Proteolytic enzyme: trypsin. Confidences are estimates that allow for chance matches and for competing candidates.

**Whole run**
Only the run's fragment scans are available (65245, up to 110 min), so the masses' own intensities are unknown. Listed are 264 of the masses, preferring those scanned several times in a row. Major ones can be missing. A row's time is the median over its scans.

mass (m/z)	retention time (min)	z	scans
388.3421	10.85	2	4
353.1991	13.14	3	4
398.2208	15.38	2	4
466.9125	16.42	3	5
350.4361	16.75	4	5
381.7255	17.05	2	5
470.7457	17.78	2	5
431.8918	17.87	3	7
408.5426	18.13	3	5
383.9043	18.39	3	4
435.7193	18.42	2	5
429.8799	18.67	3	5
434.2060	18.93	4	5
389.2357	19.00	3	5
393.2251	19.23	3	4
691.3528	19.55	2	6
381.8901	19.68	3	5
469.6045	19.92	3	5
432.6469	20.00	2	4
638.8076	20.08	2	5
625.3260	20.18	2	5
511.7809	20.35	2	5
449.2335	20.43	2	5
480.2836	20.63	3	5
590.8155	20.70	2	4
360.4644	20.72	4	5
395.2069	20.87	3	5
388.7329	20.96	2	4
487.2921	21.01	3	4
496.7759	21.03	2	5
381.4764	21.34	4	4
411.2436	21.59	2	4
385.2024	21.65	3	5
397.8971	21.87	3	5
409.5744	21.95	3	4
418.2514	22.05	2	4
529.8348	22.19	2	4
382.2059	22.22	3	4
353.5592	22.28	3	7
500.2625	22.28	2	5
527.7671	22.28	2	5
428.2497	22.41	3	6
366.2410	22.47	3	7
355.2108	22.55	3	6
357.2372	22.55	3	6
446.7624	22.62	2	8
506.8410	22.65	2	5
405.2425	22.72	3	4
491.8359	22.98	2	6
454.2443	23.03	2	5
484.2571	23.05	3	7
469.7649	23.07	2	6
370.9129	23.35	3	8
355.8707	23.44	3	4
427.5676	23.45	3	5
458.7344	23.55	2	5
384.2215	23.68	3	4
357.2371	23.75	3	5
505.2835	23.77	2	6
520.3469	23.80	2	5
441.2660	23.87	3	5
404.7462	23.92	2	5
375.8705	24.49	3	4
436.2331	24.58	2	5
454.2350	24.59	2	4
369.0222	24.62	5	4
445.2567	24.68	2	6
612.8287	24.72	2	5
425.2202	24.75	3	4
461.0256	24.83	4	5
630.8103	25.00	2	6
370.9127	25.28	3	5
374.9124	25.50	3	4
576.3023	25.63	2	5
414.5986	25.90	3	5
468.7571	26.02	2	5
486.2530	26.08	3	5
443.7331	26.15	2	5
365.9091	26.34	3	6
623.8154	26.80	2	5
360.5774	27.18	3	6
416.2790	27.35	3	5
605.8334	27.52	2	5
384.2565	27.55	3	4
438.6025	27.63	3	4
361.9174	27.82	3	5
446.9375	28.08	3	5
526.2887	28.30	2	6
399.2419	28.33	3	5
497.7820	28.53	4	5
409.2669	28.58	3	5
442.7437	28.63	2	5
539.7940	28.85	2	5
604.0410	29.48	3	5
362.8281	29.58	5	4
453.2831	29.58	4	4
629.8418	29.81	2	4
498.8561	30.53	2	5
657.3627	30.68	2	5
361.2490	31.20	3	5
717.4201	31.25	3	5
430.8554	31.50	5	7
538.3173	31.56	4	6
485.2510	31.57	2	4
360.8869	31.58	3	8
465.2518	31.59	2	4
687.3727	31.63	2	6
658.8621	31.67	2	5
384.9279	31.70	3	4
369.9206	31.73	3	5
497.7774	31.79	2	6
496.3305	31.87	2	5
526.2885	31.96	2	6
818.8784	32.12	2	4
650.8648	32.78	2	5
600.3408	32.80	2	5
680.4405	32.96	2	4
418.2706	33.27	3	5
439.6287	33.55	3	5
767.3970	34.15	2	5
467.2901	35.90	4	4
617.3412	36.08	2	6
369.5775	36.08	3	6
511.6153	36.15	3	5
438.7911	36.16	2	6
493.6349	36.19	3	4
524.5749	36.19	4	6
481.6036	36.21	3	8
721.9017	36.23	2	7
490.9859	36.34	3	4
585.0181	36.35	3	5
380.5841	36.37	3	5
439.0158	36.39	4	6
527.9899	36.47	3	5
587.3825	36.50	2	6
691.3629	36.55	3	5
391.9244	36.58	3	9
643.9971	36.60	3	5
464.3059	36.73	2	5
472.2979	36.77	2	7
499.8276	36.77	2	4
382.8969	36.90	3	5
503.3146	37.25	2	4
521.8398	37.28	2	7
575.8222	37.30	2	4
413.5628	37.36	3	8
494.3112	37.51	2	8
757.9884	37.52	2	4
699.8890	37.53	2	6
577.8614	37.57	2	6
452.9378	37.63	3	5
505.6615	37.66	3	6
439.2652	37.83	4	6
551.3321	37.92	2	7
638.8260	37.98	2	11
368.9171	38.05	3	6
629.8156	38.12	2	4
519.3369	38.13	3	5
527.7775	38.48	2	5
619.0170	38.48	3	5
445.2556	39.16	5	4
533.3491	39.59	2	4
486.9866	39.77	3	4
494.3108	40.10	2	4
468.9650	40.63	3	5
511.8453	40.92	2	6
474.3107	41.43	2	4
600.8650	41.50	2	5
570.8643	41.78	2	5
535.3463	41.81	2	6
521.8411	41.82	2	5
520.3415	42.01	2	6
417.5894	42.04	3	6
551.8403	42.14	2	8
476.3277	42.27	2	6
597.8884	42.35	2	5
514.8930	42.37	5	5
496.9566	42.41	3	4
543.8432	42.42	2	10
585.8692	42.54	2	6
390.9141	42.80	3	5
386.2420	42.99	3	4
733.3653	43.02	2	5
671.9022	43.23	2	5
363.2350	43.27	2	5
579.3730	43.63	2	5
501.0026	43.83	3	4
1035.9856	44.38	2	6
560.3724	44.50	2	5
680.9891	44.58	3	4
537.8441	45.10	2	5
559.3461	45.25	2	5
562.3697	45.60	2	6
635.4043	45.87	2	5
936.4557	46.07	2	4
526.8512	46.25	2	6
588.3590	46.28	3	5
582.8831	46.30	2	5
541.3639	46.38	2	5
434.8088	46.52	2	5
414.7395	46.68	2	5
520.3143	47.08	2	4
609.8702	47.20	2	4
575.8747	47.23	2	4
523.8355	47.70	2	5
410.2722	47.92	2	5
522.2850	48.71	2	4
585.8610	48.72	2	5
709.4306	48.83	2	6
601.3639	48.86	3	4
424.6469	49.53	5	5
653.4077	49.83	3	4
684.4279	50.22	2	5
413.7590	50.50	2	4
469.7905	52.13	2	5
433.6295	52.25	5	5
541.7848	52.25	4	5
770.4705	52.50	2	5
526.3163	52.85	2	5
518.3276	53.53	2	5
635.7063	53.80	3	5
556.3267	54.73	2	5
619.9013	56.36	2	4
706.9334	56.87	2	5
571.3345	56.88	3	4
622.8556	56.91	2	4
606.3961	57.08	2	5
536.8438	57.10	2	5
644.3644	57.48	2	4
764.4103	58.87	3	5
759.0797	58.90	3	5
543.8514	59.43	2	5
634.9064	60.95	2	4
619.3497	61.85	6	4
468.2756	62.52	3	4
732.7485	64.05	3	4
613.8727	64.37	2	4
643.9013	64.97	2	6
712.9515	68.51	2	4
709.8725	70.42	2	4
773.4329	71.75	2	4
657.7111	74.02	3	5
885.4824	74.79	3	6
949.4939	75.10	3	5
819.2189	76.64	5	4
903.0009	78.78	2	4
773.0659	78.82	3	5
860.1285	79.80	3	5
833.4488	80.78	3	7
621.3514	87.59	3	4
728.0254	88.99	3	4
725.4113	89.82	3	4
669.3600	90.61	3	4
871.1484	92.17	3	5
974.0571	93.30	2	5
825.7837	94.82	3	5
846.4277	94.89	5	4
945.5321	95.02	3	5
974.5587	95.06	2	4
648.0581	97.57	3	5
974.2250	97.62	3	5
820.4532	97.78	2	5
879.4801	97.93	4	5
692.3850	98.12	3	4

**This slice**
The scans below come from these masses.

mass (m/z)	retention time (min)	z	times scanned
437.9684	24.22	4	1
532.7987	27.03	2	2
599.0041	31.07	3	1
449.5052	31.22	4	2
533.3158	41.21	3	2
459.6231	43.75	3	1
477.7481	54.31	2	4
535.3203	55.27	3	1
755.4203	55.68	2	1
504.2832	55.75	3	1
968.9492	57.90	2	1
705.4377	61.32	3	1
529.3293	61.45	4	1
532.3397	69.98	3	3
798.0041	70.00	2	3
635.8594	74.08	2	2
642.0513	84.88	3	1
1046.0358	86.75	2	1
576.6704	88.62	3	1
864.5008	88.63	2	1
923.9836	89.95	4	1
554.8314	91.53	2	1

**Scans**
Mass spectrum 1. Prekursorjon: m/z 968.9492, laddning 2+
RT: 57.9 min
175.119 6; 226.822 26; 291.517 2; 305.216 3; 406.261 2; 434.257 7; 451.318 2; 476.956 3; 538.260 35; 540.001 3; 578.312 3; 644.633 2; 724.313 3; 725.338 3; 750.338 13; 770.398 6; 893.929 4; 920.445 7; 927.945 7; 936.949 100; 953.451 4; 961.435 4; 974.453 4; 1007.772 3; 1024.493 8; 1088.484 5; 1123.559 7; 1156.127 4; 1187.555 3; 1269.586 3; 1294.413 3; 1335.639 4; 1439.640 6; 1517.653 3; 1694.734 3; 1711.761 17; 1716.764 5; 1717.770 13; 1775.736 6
Peptide: [TMTpro]-EGSM[Oxidation]YEAVPDFSER [0.99]
Assigned peaks:
175.119,y1+
305.216,cleaved tag
406.261,a1+
434.257,b1+
538.260,y4+
578.312,b3+
725.338,b4+
750.338,y6+
920.445,y8+
936.949,prec-CH4SO++
953.451,b6-CH4SO+
1024.493,b7-CH4SO+
1088.484,b7+
1123.559,b8-CH4SO+
1187.555,b8+
1335.639,b10-CH4SO+
1439.640,y13-CH4SO+

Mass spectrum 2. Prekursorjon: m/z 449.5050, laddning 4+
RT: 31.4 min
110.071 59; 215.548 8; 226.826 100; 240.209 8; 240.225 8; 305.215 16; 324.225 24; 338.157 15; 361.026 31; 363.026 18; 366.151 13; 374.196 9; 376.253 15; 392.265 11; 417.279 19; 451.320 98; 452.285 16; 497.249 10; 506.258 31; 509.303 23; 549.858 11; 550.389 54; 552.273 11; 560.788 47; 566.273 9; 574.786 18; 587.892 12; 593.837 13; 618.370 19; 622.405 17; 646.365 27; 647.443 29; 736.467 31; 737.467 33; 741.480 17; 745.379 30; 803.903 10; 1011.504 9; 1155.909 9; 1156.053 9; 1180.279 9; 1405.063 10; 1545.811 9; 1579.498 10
Peptide: [TMTpro]-FGHHGGNHPVK[TMTpro] [0.99]
Assigned peaks:
110.071,imm. H
305.215,cleaved tag
324.225,y3++
366.151,HGGN internal
451.320,y1+
452.285,b1+
497.249,b7-H2O++
506.258,b7++
509.303,b2+
550.389,y2+
566.273,b8-NH3++
574.786,b8++
618.370,a3+
646.365,b3+
647.443,y3+
1011.504,b7+

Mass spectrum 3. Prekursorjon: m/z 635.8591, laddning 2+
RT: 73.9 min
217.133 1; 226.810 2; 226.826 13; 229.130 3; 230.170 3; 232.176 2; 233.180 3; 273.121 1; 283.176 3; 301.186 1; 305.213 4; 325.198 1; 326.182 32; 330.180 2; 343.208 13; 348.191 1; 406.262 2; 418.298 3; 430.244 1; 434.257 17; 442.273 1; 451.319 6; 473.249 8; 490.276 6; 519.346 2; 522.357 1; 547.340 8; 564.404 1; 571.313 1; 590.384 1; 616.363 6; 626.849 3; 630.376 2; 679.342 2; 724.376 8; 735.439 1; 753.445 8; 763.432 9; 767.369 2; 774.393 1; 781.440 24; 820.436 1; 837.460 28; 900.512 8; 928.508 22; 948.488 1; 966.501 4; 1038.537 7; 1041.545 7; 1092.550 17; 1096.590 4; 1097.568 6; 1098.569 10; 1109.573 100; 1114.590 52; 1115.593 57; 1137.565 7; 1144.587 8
Peptide: [TMTpro]-EISFFPAR [0.99]
Assigned peaks:
229.130,y2-NH3+
305.213,cleaved tag
325.198,y3-H2O+
326.182,y3-NH3+
330.180,ISF-H2O internal
343.208,y3+
348.191,ISF internal
406.262,a1+
434.257,b1+
473.249,y4-NH3+
490.276,y4+
519.346,a2+
547.340,b2+
616.363,b3-H2O+
626.849,prec-H2O++
724.376,y6+
753.445,a4+
763.432,b4-H2O+
781.440,b4+
820.436,y7-NH3+
837.460,y7+
900.512,a5+
928.508,b5+
1096.590,b7+

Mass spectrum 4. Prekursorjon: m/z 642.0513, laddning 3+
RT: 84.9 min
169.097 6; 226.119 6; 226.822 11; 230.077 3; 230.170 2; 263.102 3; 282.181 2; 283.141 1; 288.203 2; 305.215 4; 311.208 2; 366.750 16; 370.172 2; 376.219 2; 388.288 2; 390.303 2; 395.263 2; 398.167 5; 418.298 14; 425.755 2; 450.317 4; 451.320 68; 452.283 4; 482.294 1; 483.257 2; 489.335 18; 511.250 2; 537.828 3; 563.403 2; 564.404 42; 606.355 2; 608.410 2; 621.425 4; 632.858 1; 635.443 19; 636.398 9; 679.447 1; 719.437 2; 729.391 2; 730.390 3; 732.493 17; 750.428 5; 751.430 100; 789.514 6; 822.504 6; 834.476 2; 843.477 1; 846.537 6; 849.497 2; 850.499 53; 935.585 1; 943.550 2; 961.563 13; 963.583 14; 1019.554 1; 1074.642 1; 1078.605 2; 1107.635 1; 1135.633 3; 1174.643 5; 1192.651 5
Peptide: [TMTpro]-LAFDVINGGPALK[TMTpro] as its M+1 isotope [0.90]; alternatively [TMTpro]-FPGIDQELVGIK[TMTpro] [0.05]
The evidence is split between these peptides.
Assigned peaks for the leading candidate:
169.097,PA internal
226.119,GPA internal
263.102,FD internal
282.181,PAL internal
283.141,GGPA internal
305.215,cleaved tag
366.750,y4++
390.303,a1+
395.263,y5++
418.298,b1+
451.320,y1+
489.335,b2+
564.404,y2+
608.410,a3+
635.443,y3+
636.398,b3+
732.493,y4+
751.430,b4+
789.514,y5+
822.504,a5+
846.537,y6+
850.499,b5+
935.585,a6+
943.550,y7-NH3+
963.583,b6+
1174.643,b9-NH3+

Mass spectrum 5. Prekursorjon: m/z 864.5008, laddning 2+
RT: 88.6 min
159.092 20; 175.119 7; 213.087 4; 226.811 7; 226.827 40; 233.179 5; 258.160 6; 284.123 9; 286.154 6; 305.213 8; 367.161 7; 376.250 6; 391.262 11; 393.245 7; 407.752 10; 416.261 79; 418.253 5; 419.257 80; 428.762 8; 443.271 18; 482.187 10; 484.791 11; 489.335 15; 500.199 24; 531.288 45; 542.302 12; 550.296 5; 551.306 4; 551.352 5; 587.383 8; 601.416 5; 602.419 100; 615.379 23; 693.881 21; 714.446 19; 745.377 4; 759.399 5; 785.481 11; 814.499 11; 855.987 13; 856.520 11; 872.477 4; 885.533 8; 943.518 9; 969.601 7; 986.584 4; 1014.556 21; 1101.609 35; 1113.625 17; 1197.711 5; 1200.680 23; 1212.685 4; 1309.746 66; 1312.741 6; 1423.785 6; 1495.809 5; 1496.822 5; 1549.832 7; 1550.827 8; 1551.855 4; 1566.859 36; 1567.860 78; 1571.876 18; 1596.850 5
Peptide: [TMTpro]-NPVVAALLDDGLAR [0.99]
Assigned peaks:
175.119,y1+
305.213,cleaved tag
391.262,a1+
416.261,y4+
419.257,b1+
531.288,y5+
551.352,PVVAAL internal
587.383,a3+
615.379,b3+
714.446,b4+
759.399,y7+
785.481,b5+
855.987,prec-NH3++
856.520,b6+
872.477,y8+
943.518,y9+
969.601,b7+
1014.556,y10+
1113.625,y11+
1197.711,b9+
1212.685,y12+
1309.746,y13+
1312.741,b10+

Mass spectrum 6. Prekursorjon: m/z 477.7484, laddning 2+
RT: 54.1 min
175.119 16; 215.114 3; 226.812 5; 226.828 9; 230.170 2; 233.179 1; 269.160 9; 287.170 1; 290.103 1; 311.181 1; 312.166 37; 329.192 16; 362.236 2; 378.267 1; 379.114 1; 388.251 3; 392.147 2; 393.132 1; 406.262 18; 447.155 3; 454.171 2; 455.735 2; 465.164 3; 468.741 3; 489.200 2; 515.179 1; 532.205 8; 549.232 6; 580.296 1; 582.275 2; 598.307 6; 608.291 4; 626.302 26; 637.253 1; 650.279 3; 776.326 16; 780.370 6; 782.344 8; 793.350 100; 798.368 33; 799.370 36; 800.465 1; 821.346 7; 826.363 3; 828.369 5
Peptide: unassigned

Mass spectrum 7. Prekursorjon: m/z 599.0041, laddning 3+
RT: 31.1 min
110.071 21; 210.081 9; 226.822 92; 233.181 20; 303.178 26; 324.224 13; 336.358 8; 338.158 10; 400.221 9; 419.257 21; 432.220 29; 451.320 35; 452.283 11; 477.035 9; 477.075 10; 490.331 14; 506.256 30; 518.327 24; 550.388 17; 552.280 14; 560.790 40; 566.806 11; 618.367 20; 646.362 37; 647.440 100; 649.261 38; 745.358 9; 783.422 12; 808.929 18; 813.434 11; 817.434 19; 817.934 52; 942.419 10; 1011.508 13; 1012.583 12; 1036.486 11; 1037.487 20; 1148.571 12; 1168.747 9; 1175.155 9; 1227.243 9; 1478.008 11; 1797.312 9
The same neutral mass as scan 2, in a different charge state and at about the same time. Recurring here: that scan's b1+, b3+, b7+, b7++, y1+, y2+, y3+ and y3++.
Peptide: [TMTpro]-FGHHGGNHPVK[TMTpro] [0.99]
Assigned peaks:
110.071,imm. H
324.224,y3++
451.320,y1+
452.283,b1+
506.256,b7++
550.388,y2+
618.367,a3+
646.362,b3+
647.440,y3+
783.422,b4+
1011.508,b7+
1012.583,y7+
1148.571,b8+

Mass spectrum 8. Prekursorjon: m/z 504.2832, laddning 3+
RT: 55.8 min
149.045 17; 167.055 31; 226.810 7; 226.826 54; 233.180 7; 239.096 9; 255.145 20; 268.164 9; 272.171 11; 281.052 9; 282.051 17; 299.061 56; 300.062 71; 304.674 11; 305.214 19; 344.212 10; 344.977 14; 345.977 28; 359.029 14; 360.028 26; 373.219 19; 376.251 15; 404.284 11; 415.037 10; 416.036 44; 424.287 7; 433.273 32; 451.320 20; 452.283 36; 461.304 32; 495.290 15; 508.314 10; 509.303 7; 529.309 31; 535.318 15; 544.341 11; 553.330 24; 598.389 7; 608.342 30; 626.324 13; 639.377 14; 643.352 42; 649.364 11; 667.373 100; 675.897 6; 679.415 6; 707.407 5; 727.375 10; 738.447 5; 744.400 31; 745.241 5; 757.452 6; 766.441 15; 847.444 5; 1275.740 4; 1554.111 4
Peptide: [TMTpro]-FTNVTNGVTPR as its M+1 isotope [0.99]
Assigned peaks:
255.145,y2-NH3+
272.171,y2+
305.214,cleaved tag
373.219,y3+
424.287,a1+
452.283,b1+
529.309,y5+
535.318,b2-H2O+
553.330,b2+
626.324,y6-NH3+
639.377,a3+
643.352,y6+
649.364,b3-H2O+
667.373,b3+
727.375,y7-NH3+
738.447,a4+
744.400,y7+
766.441,b4+

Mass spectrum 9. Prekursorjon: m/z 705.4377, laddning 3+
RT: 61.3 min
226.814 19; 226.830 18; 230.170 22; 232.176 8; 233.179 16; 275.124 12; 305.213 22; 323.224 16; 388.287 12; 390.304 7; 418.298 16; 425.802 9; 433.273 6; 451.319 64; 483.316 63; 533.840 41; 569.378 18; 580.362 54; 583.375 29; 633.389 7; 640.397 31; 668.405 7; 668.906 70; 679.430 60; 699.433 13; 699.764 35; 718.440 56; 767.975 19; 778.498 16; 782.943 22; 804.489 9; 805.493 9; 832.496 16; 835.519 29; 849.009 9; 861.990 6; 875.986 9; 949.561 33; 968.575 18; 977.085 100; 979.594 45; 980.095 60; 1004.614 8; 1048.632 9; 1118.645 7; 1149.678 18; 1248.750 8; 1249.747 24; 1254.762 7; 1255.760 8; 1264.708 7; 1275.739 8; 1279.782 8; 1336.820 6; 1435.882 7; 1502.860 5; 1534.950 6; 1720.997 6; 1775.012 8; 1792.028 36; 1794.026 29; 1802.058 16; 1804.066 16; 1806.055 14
Peptide: [TMTpro]-LK[TMTpro]DTVNGVVEK[TMTpro] [0.99]
Assigned peaks:
305.213,cleaved tag
390.304,a1+
418.298,b1+
425.802,b2++
451.319,y1+
483.316,b3++
533.840,b4++
580.362,y2+
583.375,b5++
640.397,b6++
668.906,b7++
679.430,y3+
699.433,prec-H2O+++
699.764,prec-NH3+++
718.440,b8++
767.975,b9++
778.498,y4+
832.496,b10++
835.519,y5+
849.009,y10++
949.561,y6+
1048.632,y7+
1149.678,y8+
1264.708,y9+
1279.782,b6+
1435.882,b8+
1534.950,b9+

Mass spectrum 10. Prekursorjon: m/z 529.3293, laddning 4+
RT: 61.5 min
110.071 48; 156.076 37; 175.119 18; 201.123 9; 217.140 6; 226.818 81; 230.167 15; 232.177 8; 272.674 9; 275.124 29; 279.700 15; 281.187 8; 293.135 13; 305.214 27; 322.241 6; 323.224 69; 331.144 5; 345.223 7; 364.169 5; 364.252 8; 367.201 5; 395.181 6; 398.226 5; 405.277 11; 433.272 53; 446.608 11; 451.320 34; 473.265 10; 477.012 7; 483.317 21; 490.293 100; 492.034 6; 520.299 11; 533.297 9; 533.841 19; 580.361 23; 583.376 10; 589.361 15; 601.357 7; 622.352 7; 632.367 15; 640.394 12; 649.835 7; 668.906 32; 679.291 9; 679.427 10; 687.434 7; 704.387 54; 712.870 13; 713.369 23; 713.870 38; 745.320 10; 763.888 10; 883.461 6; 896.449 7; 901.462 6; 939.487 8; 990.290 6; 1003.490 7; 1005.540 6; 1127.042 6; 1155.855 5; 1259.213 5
The same neutral mass as scan 9, at another charge and at about the same time. The peaks in common include scan 9's b3++, b4++, b5++, b6++, b7++, y1+, y2+ and y3+.
Peptide: [TMTpro]-LK[TMTpro]DTVNGVVEK[TMTpro] [0.90]
Assigned peaks:
305.214,cleaved tag
451.320,y1+
483.317,b3++
533.841,b4++
580.361,y2+
583.376,b5++
640.394,b6++
668.906,b7++
679.427,y3+

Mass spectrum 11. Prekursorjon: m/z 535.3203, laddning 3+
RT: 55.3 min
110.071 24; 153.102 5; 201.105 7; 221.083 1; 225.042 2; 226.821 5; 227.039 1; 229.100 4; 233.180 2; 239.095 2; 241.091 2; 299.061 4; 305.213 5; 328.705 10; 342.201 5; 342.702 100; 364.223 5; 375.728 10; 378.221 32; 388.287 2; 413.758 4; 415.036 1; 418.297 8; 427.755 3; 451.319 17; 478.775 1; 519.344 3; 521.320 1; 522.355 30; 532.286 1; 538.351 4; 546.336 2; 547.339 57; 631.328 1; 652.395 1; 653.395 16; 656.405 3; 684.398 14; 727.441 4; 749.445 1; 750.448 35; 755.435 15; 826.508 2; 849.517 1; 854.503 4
Peptide: [TMTpro]-LEHAVPMAK[TMTpro] [0.99]
Assigned peaks:
110.071,imm. H
201.105,PM-CO internal
229.100,PM internal
305.213,cleaved tag
342.702,b3++
375.728,y4++
378.221,b4++
418.297,b1+
427.755,b5++
451.319,y1+
519.344,a2+
522.355,y2+
547.339,b2+
653.395,y3+
656.405,a3+
684.398,b3+
727.441,a4+
750.448,y4+
755.435,b4+
826.508,a5+
849.517,y5+
854.503,b5+

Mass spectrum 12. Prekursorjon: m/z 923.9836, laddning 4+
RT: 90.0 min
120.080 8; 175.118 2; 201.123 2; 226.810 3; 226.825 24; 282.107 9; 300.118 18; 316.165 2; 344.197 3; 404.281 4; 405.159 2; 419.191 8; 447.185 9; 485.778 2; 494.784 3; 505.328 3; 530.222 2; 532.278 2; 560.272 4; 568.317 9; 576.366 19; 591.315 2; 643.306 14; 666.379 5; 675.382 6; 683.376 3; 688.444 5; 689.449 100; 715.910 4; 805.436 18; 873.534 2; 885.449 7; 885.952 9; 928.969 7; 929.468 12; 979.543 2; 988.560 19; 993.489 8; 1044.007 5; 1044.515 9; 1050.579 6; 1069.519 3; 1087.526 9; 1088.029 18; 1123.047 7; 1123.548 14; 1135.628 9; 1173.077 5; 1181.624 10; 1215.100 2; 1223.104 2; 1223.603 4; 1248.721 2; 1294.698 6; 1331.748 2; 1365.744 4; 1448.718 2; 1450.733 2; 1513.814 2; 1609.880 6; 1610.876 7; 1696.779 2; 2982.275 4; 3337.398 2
Peptide: [TMTpro]-VTAIPSDFITVASTESC[Carbamidomethyl]PFAIMANEEK[TMTpro]R [0.99]
Assigned peaks:
120.080,imm. F
175.118,y1+
201.123,TV internal
282.107,PSD-H2O internal
300.118,PSD internal
316.165,PFA internal
404.281,b1+
405.159,C[Carbamidomethyl]PF internal
447.185,PSDF internal
505.328,b2+
560.272,PSDFI internal
576.366,b3+
591.315,y7++
683.376,y9++
689.449,b4+
805.436,y11++
873.534,b6+
885.449,y12++
885.952,y12++ isotope
928.969,y13++
929.468,y13++ isotope
979.543,y5+
988.560,b7+
993.489,y14++
1044.007,y15++
1044.515,y15++ isotope
1050.579,y6+
1087.526,y16++
1088.029,y16++ isotope
1123.047,y17++
1123.548,y17++ isotope
1135.628,b8+
1181.624,y7+
1223.104,y19++
1223.603,y19++ isotope
1248.721,b9+
1294.698,y8+
1331.748,b10-H2O+
1365.744,y9+

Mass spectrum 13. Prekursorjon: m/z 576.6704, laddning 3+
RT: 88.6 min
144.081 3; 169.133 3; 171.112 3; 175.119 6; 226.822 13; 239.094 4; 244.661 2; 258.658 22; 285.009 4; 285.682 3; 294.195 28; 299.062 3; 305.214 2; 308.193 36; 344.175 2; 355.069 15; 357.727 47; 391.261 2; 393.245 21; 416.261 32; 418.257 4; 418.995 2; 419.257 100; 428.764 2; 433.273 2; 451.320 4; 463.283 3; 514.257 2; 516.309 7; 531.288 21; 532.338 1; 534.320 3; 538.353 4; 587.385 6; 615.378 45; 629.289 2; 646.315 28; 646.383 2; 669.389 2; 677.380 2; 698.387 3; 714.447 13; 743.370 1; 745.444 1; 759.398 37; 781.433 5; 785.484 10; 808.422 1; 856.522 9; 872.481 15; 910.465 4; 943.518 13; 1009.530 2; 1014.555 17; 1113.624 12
The same neutral mass as scan 5, in a different charge state and at about the same time. Recurring here: that scan's y1+, y4+, y5+, y7+, y8+, y9+, y10+ and y11+.
Peptide: [TMTpro]-NPVVAALLDDGLAR [0.99]
Assigned peaks:
171.112,VA internal
175.119,y1+
305.214,cleaved tag
391.261,a1+
416.261,y4+
419.257,b1+
514.257,y5-NH3+
516.309,b2+
531.288,y5+
587.385,a3+
615.378,b3+
629.289,y6-NH3+
646.315,y6+
714.447,b4+
759.398,y7+
785.484,b5+
856.522,b6+
872.481,y8+
943.518,y9+
1014.555,y10+
1113.624,y11+

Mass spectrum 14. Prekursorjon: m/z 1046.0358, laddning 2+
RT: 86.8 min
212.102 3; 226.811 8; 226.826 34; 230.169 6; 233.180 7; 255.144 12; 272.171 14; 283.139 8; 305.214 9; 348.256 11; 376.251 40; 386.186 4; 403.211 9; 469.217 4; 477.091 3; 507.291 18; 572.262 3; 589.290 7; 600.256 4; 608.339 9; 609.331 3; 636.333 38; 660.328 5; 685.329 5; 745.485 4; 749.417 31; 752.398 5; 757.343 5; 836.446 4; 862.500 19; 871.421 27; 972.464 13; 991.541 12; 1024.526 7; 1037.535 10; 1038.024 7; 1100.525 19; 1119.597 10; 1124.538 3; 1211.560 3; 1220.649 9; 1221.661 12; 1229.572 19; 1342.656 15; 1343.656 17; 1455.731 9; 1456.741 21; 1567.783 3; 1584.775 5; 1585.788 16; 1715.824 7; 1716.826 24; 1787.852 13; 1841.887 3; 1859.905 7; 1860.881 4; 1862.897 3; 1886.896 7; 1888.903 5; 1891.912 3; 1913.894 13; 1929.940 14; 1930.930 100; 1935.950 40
Peptide: [TMTpro]-AMELLEQTPNAWMPR [0.99]
Assigned peaks:
212.102,PN internal
255.144,y2-NH3+
272.171,y2+
283.139,PNA internal
305.214,cleaved tag
348.256,a1+
376.251,b1+
386.186,y3-NH3+
403.211,y3+
469.217,PNAW internal
507.291,b2+
572.262,y4-NH3+
589.290,y4+
600.256,PNAWM internal
608.339,a3+
636.333,b3+
660.328,y5+
749.417,b4+
757.343,y6-NH3+
862.500,b5+
871.421,y7+
972.464,y8+
991.541,b6+
1100.525,y9+
1119.597,b7+
1211.560,y10-H2O+
1220.649,b8+
1221.661,b8+ isotope
1229.572,y10+
1342.656,y11+
1343.656,y11+ isotope
1455.731,y12+
1584.775,y13+
1715.824,y14+

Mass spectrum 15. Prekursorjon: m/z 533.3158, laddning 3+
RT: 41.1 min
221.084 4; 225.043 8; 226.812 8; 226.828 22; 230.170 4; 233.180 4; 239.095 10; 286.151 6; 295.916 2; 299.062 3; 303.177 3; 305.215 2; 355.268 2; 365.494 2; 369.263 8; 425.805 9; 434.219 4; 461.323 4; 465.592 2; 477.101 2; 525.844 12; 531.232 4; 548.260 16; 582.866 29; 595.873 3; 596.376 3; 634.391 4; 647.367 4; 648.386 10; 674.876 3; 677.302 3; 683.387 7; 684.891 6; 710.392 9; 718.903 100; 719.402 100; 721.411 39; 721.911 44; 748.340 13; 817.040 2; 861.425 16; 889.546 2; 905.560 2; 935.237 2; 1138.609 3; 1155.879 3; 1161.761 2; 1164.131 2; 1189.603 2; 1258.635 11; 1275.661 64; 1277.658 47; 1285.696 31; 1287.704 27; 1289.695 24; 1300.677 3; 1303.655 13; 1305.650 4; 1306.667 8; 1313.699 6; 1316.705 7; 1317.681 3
Peptide: [TMTpro]-K[TMTpro]IAENMQR [0.99]
Assigned peaks:
286.151,y2-NH3+
303.177,y2+
305.215,cleaved tag
369.263,b1++
425.805,b2++
434.219,y3+
461.323,b3++
525.844,b4++
531.232,y4-NH3+
548.260,y4+
582.866,b5++
648.386,b6++
677.302,y5+
748.340,y6+
861.425,y7+

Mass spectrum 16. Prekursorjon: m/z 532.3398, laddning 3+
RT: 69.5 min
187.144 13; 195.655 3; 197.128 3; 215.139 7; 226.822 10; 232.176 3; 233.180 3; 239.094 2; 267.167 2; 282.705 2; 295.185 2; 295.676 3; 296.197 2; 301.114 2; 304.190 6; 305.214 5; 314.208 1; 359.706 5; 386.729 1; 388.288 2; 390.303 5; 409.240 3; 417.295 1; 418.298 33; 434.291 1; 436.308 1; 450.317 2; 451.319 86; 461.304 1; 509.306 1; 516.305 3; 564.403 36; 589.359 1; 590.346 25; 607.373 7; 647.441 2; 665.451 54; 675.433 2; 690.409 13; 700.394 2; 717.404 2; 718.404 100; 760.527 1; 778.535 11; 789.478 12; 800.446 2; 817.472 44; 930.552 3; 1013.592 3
Peptide: [TMTpro]-IN[Deamidated]GQVITIK[TMTpro] [0.98]
Assigned peaks:
187.144,IT-CO internal
197.128,IT-H2O internal
215.139,IT internal
282.705,y2++
296.197,VIT-H2O internal
301.114,N[Deamidated]GQ internal
305.214,cleaved tag
314.208,VIT internal
390.303,a1+
418.298,b1+
434.291,y1-NH3+
451.319,y1+
564.403,y2+
589.359,y8++
590.346,b3+
647.441,y3-H2O+
665.451,y3+
690.409,a4+
700.394,b4-H2O+
718.404,b4+
760.527,y4-H2O+
778.535,y4+
789.478,a5+
800.446,b5-NH3+
817.472,b5+
930.552,b6+
1013.592,b7-H2O+

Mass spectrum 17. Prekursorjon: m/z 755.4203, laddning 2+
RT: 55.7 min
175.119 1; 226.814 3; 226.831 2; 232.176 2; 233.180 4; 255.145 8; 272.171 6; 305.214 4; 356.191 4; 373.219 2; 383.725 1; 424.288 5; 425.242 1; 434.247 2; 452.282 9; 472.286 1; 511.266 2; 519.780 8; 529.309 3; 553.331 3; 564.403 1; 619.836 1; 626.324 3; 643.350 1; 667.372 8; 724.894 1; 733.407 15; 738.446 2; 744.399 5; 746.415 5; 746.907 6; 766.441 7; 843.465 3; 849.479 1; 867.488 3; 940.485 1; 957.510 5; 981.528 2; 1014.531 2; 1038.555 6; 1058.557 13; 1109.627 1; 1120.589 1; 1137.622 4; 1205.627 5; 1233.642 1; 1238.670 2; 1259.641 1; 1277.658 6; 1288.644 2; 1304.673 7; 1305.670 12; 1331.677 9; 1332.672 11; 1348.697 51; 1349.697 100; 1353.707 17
Peptide: [TMTpro]-FTNVTNGVTPR [0.99]
Assigned peaks:
175.119,y1+
255.145,y2-NH3+
272.171,y2+
305.214,cleaved tag
356.191,y3-NH3+
373.219,y3+
424.288,a1+
452.282,b1+
472.286,y4+
529.309,y5+
553.331,b2+
626.324,y6-NH3+
643.350,y6+
667.372,b3+
738.446,a4+
744.399,y7+
746.415,prec-H2O++
746.907,prec-NH3++
766.441,b4+
843.465,y8+
849.479,b5-H2O+
867.488,b5+
940.485,y9-NH3+
957.510,y9+
981.528,b6+
1038.555,b7+
1058.557,y10+
1109.627,a8+
1120.589,b8-NH3+
1137.622,b8+
1238.670,b9+

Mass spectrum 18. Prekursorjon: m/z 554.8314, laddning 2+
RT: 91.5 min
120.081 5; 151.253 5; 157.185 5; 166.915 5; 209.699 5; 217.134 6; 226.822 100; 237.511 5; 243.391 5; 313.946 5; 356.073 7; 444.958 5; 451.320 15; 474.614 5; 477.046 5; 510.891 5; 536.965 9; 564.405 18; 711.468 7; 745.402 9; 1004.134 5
Peptide: not identified

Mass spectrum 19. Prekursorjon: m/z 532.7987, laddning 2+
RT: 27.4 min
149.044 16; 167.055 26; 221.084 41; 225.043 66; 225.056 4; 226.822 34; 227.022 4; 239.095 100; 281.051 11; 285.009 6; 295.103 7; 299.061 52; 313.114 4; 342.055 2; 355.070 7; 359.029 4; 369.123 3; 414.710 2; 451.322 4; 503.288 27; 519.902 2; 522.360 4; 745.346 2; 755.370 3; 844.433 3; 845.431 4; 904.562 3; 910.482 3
Peptide: unidentified

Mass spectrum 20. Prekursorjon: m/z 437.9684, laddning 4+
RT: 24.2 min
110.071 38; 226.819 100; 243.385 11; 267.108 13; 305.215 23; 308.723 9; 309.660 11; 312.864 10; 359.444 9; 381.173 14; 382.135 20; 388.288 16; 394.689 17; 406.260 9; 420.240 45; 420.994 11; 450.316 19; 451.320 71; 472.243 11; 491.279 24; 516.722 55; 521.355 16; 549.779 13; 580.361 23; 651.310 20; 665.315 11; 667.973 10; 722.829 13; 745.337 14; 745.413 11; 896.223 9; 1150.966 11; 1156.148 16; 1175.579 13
Peptide: [TMTpro]-DAC[Carbamidomethyl]HEDHEK[TMTpro] [0.99]
Assigned peaks:
110.071,imm. H
267.108,HE internal
305.215,cleaved tag
382.135,HED internal
394.689,b4++
420.240,b1+
451.320,y1+
472.243,y5-H2O++
491.279,b2+
516.722,b6++
549.779,y6++
580.361,y2+
651.310,b3+
665.315,y8++

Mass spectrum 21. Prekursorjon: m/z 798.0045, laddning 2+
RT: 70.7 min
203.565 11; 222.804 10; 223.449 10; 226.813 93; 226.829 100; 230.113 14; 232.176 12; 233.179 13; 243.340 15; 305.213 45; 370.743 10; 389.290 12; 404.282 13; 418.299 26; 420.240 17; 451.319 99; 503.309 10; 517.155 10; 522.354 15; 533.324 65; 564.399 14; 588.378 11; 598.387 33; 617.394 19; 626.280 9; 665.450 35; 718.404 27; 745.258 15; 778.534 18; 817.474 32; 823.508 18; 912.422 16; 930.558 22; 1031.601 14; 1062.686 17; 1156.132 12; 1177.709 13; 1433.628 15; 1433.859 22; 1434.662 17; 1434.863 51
The same neutral mass as scan 16, in a different charge state. Recurring here: scan 16's b1+, b4+, b5+, b6+, y1+, y2+, y3+ and y4+.
Peptide: [TMTpro]-IN[Deamidated]GQVITIK[TMTpro] [0.99]
Assigned peaks:
305.213,cleaved tag
418.299,b1+
451.319,y1+
533.324,b2+
564.399,y2+
665.450,y3+
718.404,b4+
778.534,y4+
817.474,b5+
930.558,b6+
1031.601,b7+
1062.686,y7+
1177.709,y8+

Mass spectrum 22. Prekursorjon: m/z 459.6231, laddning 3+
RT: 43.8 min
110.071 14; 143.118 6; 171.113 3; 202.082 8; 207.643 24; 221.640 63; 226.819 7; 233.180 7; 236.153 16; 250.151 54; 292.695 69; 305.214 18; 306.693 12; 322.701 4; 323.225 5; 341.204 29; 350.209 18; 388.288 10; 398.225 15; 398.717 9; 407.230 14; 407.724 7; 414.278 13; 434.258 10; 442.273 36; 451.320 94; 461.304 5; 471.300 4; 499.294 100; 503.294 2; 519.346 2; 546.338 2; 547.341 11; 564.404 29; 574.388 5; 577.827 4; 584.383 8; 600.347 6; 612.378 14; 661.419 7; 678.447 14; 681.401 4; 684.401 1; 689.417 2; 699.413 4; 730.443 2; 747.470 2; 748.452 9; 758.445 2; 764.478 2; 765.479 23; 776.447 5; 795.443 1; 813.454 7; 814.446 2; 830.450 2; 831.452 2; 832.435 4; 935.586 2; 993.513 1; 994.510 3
Peptide: [TMTpro]-HGISNLK[TMTpro] [0.99]
Assigned peaks:
110.071,imm. H
143.118,GI-CO internal
171.113,GI internal
202.082,SN internal
221.640,b1++
250.151,b2++
305.214,cleaved tag
306.693,b3++
341.204,b4-H2O++
350.209,b4++
398.225,b5-H2O++
398.717,b5-NH3++
407.230,b5++
414.278,a1+
442.273,b1+
451.320,y1+
471.300,a2+
499.294,b2+
564.404,y2+
584.383,a3+
612.378,b3+
661.419,y3-NH3+
678.447,y3+
681.401,b4-H2O+
699.413,b4+
747.470,y4-H2O+
748.452,y4-NH3+
765.479,y4+
795.443,b5-H2O+
813.454,b5+
935.586,y6+

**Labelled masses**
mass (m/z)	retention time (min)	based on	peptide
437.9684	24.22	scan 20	[TMTpro]-DAC[Carbamidomethyl]HEDHEK[TMTpro]
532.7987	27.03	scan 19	unassigned
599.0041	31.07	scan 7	[TMTpro]-FGHHGGNHPVK[TMTpro]
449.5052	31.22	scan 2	[TMTpro]-FGHHGGNHPVK[TMTpro]
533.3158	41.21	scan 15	[TMTpro]-K[TMTpro]IAENMQR
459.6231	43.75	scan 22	[TMTpro]-HGISNLK[TMTpro]
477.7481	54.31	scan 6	unassigned
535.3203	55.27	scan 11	[TMTpro]-LEHAVPMAK[TMTpro]
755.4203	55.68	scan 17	[TMTpro]-FTNVTNGVTPR
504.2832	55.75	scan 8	[TMTpro]-FTNVTNGVTPR as its M+1 isotope
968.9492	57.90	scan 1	[TMTpro]-EGSM[Oxidation]YEAVPDFSER
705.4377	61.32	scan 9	[TMTpro]-LK[TMTpro]DTVNGVVEK[TMTpro]
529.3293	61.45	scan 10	[TMTpro]-LK[TMTpro]DTVNGVVEK[TMTpro]
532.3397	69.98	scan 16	[TMTpro]-IN[Deamidated]GQVITIK[TMTpro]
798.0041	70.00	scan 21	[TMTpro]-IN[Deamidated]GQVITIK[TMTpro]
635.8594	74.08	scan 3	[TMTpro]-EISFFPAR
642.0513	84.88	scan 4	[TMTpro]-LAFDVINGGPALK[TMTpro] as its M+1 isotope
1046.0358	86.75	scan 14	[TMTpro]-AMELLEQTPNAWMPR
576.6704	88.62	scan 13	[TMTpro]-NPVVAALLDDGLAR
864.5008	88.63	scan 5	[TMTpro]-NPVVAALLDDGLAR
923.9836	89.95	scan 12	[TMTpro]-VTAIPSDFITVASTESC[Carbamidomethyl]PFAIMANEEK[TMTpro]R
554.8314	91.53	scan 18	unassigned